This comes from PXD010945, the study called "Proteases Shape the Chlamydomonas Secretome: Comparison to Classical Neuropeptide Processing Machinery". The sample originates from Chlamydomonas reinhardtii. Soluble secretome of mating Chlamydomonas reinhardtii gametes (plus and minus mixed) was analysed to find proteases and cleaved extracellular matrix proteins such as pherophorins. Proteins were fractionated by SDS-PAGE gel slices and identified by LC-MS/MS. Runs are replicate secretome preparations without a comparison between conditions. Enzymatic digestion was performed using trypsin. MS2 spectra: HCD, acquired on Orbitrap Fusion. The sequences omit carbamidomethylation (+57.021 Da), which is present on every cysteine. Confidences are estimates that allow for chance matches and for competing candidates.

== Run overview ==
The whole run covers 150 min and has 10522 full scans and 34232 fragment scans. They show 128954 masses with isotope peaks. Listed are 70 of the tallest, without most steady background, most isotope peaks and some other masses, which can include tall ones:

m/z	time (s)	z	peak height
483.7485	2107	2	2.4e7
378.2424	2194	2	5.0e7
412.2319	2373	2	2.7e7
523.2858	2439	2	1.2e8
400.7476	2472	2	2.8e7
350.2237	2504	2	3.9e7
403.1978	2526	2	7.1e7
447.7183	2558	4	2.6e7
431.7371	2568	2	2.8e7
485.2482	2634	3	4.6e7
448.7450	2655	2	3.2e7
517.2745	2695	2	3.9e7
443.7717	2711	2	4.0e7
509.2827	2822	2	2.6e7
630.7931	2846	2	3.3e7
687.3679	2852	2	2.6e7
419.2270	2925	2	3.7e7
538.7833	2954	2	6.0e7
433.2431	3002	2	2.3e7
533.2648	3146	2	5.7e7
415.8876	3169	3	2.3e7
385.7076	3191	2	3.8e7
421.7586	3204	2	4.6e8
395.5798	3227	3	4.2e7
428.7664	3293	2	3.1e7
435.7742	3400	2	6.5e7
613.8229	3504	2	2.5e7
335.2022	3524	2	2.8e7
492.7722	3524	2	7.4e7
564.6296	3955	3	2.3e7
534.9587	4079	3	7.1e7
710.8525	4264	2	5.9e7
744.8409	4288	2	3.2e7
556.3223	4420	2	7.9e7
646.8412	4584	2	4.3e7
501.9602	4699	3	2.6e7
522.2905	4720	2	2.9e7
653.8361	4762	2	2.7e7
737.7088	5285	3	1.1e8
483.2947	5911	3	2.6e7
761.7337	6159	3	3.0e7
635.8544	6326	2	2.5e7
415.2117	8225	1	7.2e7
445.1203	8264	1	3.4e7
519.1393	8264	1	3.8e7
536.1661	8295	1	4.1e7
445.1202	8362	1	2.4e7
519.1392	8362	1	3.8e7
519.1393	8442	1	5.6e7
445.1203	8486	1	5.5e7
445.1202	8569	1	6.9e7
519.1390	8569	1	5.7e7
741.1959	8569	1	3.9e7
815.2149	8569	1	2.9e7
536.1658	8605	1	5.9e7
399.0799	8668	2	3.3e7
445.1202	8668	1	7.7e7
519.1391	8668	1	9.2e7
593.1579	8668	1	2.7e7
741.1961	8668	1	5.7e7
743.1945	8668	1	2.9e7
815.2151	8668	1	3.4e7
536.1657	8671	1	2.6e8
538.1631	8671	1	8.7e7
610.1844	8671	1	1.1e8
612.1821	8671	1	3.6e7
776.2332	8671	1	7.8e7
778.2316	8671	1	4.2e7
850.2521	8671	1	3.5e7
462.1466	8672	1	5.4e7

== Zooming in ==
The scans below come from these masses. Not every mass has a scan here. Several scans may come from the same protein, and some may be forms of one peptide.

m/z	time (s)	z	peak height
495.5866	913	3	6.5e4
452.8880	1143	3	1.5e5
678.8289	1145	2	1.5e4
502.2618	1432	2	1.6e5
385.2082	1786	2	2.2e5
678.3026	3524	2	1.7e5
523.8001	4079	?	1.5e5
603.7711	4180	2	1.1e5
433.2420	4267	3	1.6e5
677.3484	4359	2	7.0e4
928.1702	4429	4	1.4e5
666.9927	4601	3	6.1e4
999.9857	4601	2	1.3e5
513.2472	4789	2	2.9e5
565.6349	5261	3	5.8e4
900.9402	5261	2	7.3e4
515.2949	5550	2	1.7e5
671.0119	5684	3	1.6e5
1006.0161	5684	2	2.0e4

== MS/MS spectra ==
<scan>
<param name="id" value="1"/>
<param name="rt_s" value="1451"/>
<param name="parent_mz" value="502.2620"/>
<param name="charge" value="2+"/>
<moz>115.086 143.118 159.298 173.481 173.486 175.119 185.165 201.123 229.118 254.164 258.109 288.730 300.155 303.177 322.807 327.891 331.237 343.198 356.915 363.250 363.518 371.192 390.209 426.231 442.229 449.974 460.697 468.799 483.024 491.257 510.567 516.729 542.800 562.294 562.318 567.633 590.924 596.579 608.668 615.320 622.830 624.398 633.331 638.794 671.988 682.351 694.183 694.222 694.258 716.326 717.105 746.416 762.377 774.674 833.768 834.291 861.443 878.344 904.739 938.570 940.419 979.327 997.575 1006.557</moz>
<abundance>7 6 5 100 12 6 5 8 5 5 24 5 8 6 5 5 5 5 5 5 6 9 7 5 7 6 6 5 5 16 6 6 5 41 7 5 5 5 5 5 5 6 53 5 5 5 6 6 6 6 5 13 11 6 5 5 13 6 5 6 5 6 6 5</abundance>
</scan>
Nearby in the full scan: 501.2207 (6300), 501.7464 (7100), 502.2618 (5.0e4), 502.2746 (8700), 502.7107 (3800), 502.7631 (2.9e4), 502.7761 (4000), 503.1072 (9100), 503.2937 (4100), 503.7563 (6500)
Leading candidate: AADLAATSQR
Probability correct: 0.99
Alternatives: n/a
Source protein: Uncharacterized protein (CHLRE_12g522800v5, A0A2K3D465)
Peaks accounted for:
115.086	a2
175.119	y1
258.109	b3
300.155	internal ADL
303.177	y2
343.198	a4
371.192	b4
390.209	y3
442.229	b5
491.257	y4
562.294	y5
615.320	y6-H2O
633.331	y6
746.416	y7
861.443	y8

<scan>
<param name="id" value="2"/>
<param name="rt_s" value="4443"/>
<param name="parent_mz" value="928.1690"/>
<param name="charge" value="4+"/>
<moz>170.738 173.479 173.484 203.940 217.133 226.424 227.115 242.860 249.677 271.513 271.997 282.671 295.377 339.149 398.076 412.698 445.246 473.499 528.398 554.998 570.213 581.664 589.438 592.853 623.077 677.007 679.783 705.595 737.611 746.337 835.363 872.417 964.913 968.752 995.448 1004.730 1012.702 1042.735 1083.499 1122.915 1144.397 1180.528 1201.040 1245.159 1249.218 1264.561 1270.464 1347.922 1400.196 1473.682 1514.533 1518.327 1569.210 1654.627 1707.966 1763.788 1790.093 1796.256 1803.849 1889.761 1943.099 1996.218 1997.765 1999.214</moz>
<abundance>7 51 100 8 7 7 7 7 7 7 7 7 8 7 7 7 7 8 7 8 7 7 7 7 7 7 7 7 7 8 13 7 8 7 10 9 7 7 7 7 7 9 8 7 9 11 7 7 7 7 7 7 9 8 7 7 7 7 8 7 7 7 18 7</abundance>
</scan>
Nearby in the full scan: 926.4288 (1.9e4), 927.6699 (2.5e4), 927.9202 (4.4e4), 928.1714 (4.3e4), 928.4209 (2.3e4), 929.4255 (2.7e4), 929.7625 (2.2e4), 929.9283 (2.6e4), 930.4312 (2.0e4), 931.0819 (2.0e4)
Leading candidate: LALVDHPDQDPASYSHDQPPSEQPFTGTPEEM[Oxidation]R picked at isotope +2
Probability correct: 0.55
Alternatives: n/a
Source protein: Uncharacterized protein (CHLRE_12g503450v5, A8IJK6), if the peptide is right
Peaks accounted for:
339.149	y5++
835.363	y7
995.448	b18++
1180.528	y10
1264.561	b23++

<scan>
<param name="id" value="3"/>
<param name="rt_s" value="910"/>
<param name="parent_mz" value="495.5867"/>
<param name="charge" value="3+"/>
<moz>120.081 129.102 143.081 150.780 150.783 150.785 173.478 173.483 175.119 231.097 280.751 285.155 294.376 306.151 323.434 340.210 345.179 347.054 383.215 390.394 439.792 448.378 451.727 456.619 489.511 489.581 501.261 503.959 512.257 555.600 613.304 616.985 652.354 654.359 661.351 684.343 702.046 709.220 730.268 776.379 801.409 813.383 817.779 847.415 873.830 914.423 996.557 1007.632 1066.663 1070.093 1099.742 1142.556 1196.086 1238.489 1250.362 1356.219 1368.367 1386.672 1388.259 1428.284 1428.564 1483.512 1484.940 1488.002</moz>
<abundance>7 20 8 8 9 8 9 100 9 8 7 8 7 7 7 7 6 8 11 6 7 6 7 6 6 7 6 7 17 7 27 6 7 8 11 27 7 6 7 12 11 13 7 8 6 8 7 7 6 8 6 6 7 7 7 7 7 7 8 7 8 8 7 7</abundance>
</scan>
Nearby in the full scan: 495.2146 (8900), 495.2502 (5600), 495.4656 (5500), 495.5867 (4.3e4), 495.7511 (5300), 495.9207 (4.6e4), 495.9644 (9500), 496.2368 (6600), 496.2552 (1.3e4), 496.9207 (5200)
Leading candidate: KAAAASATEATEAHR
Probability correct: 0.99
Alternatives: n/a
Source protein: Uncharacterized protein (CHLRE_12g522800v5, A0A2K3D465)
Peaks accounted for:
175.119	y1
285.155	internal AAAA
383.215	y3
489.581	precursor-H2O+++
512.257	y4
613.304	y5
654.359	b8-H2O
684.343	y6
801.409	b9
813.383	y7
914.423	y8

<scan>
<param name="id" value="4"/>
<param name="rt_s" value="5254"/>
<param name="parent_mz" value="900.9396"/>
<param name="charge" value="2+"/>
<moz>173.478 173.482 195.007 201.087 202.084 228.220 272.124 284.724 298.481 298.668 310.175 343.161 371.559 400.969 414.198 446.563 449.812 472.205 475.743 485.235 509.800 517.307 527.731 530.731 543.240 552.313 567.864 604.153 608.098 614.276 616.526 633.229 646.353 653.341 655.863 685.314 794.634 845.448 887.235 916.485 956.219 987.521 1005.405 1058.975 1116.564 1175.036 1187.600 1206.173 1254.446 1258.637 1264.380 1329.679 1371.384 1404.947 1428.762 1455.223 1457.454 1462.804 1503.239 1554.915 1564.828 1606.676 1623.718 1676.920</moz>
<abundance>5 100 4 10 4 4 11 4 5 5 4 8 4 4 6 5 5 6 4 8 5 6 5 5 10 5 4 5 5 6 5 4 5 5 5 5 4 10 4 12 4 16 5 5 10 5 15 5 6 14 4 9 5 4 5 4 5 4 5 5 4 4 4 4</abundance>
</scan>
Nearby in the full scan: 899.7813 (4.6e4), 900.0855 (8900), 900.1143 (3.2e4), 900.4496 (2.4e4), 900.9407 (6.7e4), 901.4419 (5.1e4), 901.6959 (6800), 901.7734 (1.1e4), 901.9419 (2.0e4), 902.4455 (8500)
Leading candidate: AEAAEAAAEAAQAEAASLR
Probability correct: 0.99
Alternatives: n/a
Source protein: Uncharacterized protein (CHLRE_12g522800v5, A0A2K3D465)
Peaks accounted for:
201.087	b2
272.124	b3
343.161	b4
472.205	b5
517.307	y5
543.240	b6
614.276	b7
646.353	y6
685.314	b8
845.448	y8
916.485	y9
987.521	y10
1116.564	y11
1187.600	y12
1258.637	y13
1329.679	y14

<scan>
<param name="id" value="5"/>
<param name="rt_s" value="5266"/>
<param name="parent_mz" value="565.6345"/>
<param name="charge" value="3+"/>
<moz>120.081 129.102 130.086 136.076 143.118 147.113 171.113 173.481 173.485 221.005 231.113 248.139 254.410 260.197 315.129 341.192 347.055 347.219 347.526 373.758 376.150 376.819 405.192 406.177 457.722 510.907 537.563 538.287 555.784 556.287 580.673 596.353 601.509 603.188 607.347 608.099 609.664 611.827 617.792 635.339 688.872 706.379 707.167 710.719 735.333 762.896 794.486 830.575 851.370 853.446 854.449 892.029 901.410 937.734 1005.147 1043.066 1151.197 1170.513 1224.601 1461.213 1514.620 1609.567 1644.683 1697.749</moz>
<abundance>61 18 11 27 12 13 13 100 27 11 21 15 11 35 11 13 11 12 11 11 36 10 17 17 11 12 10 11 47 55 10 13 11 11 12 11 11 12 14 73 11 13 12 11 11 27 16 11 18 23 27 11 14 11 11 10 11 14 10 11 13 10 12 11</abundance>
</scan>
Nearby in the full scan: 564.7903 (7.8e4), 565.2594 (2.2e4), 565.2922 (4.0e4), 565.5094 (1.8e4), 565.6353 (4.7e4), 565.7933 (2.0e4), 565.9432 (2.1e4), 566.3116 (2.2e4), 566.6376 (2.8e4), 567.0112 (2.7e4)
Leading candidate: VADQVDAAMVVLAAHGK
Probability correct: 0.90
Alternatives: n/a
Source protein: UspA domain-containing protein (CHLRE_13g565250v5, A0A2K3CZ86)
Peaks accounted for:
129.102	y1-H2O
130.086	y1-NH3
143.118	a2
147.113	y1
171.113	b2
341.192	y3
596.353	y6
762.896	y15++
794.486	y8
901.410	b9

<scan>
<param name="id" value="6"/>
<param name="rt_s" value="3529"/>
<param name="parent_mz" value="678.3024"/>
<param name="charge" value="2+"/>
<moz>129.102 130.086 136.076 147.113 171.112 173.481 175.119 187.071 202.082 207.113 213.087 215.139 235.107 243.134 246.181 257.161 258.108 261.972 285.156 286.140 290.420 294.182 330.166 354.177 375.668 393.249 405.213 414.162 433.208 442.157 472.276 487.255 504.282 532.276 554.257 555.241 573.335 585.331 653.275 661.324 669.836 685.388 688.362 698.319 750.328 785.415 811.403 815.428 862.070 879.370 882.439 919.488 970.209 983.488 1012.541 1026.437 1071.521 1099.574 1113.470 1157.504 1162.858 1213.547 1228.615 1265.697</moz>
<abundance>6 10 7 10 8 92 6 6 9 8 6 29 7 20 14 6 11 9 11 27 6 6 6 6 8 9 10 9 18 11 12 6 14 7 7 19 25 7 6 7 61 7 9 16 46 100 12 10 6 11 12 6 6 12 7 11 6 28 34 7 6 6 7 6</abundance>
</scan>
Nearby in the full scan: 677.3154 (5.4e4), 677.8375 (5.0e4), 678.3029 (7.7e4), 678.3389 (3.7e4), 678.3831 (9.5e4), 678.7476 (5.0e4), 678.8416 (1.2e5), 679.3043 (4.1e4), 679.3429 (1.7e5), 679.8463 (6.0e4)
Leading candidate: LESFEPCCSVK
Probability correct: 0.99
Alternatives: n/a
Source protein: Cysteine synthase (CHLRE_08g367600v5, A0A2K3DH20)
Peaks accounted for:
129.102	y1-H2O
130.086	y1-NH3
147.113	y1
215.139	a2
243.134	b2
246.181	y2
330.166	b3
375.668	y6++
653.275	y5
750.328	y6
879.370	y7
1026.437	y8
1113.470	y9
Looks chimeric with: QESNLPDGEVLR [z=2] - y1 175.119, b2 258.108, y5 573.335, y6 688.362, y7 785.415, y9 1012.541, y10 1099.574, y11 1228.615

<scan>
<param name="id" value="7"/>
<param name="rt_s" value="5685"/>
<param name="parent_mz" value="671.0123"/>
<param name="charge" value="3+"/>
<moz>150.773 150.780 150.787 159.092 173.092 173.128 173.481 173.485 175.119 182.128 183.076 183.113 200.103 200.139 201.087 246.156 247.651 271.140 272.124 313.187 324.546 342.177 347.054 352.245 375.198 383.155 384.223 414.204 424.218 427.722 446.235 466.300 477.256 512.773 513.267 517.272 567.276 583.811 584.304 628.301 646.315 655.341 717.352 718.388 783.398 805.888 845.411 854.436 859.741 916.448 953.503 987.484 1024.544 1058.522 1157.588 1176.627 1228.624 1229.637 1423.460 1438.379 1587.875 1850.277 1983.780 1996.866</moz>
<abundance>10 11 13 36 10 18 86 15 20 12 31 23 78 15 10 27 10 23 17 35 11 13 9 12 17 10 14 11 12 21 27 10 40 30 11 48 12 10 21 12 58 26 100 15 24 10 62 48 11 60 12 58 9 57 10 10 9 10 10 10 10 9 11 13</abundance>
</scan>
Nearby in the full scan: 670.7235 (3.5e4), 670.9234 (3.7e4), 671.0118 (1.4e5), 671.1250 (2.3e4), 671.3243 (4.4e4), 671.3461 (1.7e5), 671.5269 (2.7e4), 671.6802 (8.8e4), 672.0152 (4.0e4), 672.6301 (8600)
Leading candidate: AQLAEAAQAVAAAQAEAAEAR
Probability correct: 0.99
Alternatives: n/a
Source protein: Uncharacterized protein (CHLRE_12g522800v5, A0A2K3D465)
Peaks accounted for:
173.092	internal AE-CO
175.119	y1
183.076	b2-NH3
200.103	b2
201.087	internal AE
246.156	y2
271.140	internal AAQ
272.124	internal AEA
313.187	b3
342.177	internal AAQA
375.198	y3
384.223	b4
414.204	y8-H2O++
446.235	y4
513.267	b5
517.272	y5
567.276	b6-NH3
584.304	b6
628.301	y6-H2O
646.315	y6
655.341	b7
717.352	y7
783.398	b8
805.888	y17-NH3++
845.411	y8
854.436	b9
916.448	y9
953.503	b10
987.484	y10
1024.544	b11
1058.522	y11
1157.588	y12
1228.624	y13
1229.637	y13 M+1

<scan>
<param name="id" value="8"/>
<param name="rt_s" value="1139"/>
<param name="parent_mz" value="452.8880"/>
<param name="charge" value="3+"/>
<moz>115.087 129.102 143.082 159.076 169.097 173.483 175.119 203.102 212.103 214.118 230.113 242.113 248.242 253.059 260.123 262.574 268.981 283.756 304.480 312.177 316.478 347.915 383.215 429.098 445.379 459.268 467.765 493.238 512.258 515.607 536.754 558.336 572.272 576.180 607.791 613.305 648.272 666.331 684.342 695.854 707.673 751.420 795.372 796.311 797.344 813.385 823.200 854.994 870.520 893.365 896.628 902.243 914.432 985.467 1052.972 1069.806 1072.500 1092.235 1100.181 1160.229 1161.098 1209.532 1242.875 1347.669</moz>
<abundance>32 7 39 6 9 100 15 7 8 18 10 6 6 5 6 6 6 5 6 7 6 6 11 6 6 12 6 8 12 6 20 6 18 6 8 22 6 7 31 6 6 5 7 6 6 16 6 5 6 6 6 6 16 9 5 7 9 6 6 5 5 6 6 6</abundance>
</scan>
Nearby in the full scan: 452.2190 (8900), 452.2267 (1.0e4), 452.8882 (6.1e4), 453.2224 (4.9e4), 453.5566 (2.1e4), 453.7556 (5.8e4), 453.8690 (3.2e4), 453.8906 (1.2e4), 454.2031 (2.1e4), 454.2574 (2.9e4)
Relative to scan 3, the neutral mass is about 128.10 Da lighter. Shared peaks include scan 3's y1, y3, y4, y5, y6, y7 and y8.
Leading candidate: AAAASATEATEAHR
Probability correct: 0.99
Alternatives: n/a
Source protein: Uncharacterized protein (CHLRE_12g522800v5, A0A2K3D465)
Peaks accounted for:
115.087	a2
143.082	b2
159.076	internal AS
175.119	y1
212.103	internal AAS-H2O
214.118	b3
230.113	internal AAS
242.113	internal SAT-H2O
260.123	internal SAT
312.177	y2
383.215	y3
493.238	y9++
512.258	y4
536.754	y10++
572.272	y11++
607.791	y12++
613.305	y5
666.331	y6-H2O
684.342	y6
795.372	y7-H2O
813.385	y7
914.432	y8
985.467	y9
1072.500	y10

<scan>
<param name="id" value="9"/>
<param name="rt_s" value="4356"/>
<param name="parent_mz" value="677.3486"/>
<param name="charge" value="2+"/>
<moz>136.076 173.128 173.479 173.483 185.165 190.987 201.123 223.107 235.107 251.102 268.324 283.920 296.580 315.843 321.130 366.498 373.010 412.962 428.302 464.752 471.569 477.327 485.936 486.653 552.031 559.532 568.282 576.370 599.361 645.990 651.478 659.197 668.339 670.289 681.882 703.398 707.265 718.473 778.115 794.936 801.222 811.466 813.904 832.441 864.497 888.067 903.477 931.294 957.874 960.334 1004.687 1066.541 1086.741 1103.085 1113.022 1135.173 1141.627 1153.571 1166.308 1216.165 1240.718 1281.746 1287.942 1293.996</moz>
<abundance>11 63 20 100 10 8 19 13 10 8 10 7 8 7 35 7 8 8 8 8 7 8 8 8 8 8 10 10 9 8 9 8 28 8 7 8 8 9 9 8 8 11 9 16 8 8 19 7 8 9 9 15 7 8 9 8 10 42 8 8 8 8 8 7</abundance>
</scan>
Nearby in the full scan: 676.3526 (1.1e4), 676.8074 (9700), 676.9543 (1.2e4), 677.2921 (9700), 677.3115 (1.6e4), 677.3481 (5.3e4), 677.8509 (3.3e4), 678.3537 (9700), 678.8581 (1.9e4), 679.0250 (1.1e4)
Leading candidate: TVSYAEEATAALK
Probability correct: 0.90
Alternatives: n/a
Source protein: Uncharacterized protein (CHLRE_12g522800v5, A0A2K3D465)
Peaks accounted for:
136.076	imm. Y
173.128	a2
201.123	b2
568.282	y11-H2O++
668.339	precursor-H2O++
703.398	y7
832.441	y8
903.477	y9
1066.541	y10
1153.571	y11

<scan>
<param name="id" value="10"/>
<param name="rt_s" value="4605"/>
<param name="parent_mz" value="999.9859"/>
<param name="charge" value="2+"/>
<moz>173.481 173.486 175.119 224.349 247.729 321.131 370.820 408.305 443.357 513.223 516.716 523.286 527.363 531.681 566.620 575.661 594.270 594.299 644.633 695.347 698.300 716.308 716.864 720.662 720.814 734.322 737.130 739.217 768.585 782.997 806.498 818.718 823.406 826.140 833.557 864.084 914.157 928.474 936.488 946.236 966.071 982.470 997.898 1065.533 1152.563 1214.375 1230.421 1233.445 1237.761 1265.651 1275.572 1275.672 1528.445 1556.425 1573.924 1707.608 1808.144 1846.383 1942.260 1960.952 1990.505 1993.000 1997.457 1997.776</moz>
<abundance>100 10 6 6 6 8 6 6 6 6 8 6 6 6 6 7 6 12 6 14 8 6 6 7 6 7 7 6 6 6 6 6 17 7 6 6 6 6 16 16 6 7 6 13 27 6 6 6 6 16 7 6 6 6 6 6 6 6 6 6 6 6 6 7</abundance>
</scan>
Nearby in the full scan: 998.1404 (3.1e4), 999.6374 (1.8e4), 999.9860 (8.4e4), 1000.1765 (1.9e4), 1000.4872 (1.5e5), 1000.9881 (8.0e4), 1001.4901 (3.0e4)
Leading candidate: LSTTDSELSELQTQYQR
Probability correct: 0.99
Alternatives: n/a
Source protein: Uncharacterized protein (CHLRE_12g522800v5, A0A2K3D465)
Peaks accounted for:
175.119	y1
594.299	y4
695.347	y5
716.308	b7-H2O
734.322	b7
823.406	y6
936.488	y7
1065.533	y8
1152.563	y9
1265.651	y10

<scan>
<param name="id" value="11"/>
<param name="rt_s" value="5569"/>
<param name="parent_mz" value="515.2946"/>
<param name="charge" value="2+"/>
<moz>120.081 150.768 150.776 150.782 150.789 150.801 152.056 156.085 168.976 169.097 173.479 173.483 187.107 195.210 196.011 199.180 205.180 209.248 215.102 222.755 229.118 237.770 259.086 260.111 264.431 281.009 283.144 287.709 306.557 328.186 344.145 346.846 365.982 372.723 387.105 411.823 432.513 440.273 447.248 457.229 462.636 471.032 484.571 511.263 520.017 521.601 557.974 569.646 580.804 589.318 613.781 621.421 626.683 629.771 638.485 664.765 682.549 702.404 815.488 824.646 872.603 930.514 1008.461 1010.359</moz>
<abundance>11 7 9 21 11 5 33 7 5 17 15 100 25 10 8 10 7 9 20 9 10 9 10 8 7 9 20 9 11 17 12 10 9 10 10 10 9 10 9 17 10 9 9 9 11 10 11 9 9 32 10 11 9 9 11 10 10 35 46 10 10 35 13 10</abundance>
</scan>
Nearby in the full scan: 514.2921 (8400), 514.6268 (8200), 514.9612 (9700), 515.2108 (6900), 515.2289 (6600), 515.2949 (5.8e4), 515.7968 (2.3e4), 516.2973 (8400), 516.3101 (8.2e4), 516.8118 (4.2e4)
Leading candidate: VDLLDEVVK
Probability correct: 0.99
Alternatives: n/a
Source protein: Cysteine synthase (CHLRE_08g367600v5, A0A2K3DH20)
Peaks accounted for:
187.107	a2
215.102	b2
328.186	b3
344.145	internal DEV
457.229	internal DLLD
589.318	y5
702.404	y6
815.488	y7
930.514	y8

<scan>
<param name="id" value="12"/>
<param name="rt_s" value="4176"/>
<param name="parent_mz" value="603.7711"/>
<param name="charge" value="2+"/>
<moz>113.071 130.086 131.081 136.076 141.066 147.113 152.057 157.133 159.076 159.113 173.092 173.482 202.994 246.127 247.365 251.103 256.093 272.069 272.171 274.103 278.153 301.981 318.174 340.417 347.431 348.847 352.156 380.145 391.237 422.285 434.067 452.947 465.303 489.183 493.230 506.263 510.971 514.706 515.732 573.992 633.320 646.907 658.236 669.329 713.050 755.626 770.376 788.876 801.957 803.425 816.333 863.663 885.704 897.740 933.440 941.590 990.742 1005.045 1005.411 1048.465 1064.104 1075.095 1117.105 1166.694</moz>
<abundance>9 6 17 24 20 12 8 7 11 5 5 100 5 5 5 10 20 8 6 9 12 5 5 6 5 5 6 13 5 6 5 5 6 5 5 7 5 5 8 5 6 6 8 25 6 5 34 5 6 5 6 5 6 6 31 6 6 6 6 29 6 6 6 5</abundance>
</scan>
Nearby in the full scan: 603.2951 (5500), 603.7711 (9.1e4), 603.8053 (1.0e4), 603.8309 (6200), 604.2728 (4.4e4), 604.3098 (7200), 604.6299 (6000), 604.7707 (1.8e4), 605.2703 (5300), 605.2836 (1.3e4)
Leading candidate: GTDYTYDLMK
Probability correct: 0.99
Alternatives: n/a
Source protein: Uncharacterized protein (CHLRE_12g503450v5, A8IJK6)
Peaks accounted for:
130.086	y1-NH3
131.081	a2
136.076	imm. Y
141.066	b2-H2O
147.113	y1
159.076	b2
256.093	b3-H2O
274.103	b3
278.153	y2
380.145	internal TDY
391.237	y3
493.230	internal TYDL
506.263	y4
515.732	y8-H2O++
669.329	y5
770.376	y6
933.440	y7
1048.465	y8

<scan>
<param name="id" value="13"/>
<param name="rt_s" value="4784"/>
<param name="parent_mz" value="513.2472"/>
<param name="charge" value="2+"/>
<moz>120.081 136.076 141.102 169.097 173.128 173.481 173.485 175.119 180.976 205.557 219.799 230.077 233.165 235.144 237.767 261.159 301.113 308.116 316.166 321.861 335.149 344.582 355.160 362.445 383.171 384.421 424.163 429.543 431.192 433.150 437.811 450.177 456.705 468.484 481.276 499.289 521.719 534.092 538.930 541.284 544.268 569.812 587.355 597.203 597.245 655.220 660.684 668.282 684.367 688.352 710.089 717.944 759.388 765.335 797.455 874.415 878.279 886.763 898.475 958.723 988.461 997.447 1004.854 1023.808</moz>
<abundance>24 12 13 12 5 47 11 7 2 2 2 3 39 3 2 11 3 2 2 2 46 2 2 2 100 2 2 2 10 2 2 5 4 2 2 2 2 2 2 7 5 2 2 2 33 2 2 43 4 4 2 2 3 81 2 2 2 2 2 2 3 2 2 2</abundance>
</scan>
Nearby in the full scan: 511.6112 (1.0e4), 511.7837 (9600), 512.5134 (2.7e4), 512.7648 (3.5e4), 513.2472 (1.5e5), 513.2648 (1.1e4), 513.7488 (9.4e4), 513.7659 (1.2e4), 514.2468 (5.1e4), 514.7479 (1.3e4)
Leading candidate: LFPAFDCR
Probability correct: 0.99
Alternatives: n/a
Source protein: Pherophorin domain-containing protein (CHLRE_17g705300v5, A0A2K3CP86)
Peaks accounted for:
120.081	imm. F
141.102	internal PA-CO
169.097	internal PA
175.119	y1
233.165	a2
261.159	b2
316.166	internal FPA
335.149	y2
383.171	y6++
431.192	internal PAFD
433.150	y3-NH3
450.177	y3
456.705	y7++
597.245	y4
668.282	y5
765.335	y6

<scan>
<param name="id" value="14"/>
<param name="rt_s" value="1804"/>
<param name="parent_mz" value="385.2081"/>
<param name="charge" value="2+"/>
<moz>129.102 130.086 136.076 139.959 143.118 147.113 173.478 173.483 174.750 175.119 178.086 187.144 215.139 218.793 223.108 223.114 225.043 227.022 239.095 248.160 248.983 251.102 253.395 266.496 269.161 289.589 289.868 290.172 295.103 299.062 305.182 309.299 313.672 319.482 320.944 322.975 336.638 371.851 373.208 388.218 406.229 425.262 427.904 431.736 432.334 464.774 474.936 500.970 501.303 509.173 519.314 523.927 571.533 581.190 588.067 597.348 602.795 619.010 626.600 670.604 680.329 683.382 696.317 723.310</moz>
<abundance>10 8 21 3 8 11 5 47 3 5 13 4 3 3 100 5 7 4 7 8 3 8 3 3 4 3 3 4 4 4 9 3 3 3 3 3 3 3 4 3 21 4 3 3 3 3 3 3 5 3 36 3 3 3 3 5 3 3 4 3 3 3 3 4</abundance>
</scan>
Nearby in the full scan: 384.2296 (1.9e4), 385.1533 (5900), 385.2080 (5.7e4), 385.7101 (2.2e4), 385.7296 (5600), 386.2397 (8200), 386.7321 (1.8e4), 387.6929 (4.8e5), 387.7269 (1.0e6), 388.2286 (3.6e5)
Leading candidate: SYLTGTK
Probability correct: 0.99
Alternatives: n/a
Source protein: Pherophorin domain-containing protein (CHLRE_17g705300v5, A0A2K3CP86)
Peaks accounted for:
129.102	y1-H2O
130.086	y1-NH3
136.076	imm. Y
147.113	y1
187.144	internal LT-CO
215.139	internal LT
223.108	a2
248.160	y2
251.102	b2
305.182	y3
373.208	internal LTGT
388.218	y4-H2O
406.229	y4
501.303	y5-H2O
519.314	y5

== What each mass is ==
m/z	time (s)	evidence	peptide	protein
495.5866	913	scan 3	KAAAASATEATEAHR	Uncharacterized protein (A0A2K3D465)
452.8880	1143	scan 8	AAAASATEATEAHR	Uncharacterized protein (A0A2K3D465)
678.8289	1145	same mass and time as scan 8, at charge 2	AAAASATEATEAHR	Uncharacterized protein (A0A2K3D465)
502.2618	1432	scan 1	AADLAATSQR	Uncharacterized protein (A0A2K3D465)
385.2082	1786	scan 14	SYLTGTK	Pherophorin domain-containing protein (A0A2K3CP86)
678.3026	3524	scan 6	LESFEPCCSVK	Cysteine synthase (A0A2K3DH20)
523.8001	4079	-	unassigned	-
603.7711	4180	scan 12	GTDYTYDLMK	Uncharacterized protein (A8IJK6)
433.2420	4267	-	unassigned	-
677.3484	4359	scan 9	TVSYAEEATAALK	Uncharacterized protein (A0A2K3D465)
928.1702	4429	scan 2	LALVDHPDQDPASYSHDQPPSEQPFTGTPEEM[Oxidation]R picked at isotope +2 (uncertain)	Uncharacterized protein (A8IJK6), if the peptide is right
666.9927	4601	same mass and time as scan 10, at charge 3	LSTTDSELSELQTQYQR	Uncharacterized protein (A0A2K3D465)
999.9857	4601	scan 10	LSTTDSELSELQTQYQR	Uncharacterized protein (A0A2K3D465)
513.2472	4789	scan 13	LFPAFDCR	Pherophorin domain-containing protein (A0A2K3CP86)
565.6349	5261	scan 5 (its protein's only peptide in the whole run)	VADQVDAAMVVLAAHGK	UspA domain-containing protein (A0A2K3CZ86) (rests on one peptide)
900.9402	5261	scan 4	AEAAEAAAEAAQAEAASLR	Uncharacterized protein (A0A2K3D465)
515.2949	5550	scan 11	VDLLDEVVK	Cysteine synthase (A0A2K3DH20)
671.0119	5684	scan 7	AQLAEAAQAVAAAQAEAAEAR	Uncharacterized protein (A0A2K3D465)
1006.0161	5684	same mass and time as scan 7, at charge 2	AQLAEAAQAVAAAQAEAAEAR	Uncharacterized protein (A0A2K3D465)

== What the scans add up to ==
- Scans 1, 3, 4, 7, 8, 9 and 10: 7 peptides of Uncharacterized protein (CHLRE_12g522800v5, A0A2K3D465). These scans cover residues 102-122, 149-163, 186-204, 253-262, 312-328 and 357-369 of its 451 residues.
- Scans 6 and 11: 2 peptides of Cysteine synthase (CHLRE_08g367600v5, A0A2K3DH20). These scans cover residues 19-29 and 220-228 of its 325 residues.
- Scans 13 and 14: 2 peptides of Pherophorin domain-containing protein (CHLRE_17g705300v5, A0A2K3CP86). These scans cover residues 22-28 and 93-100 of its 275 residues.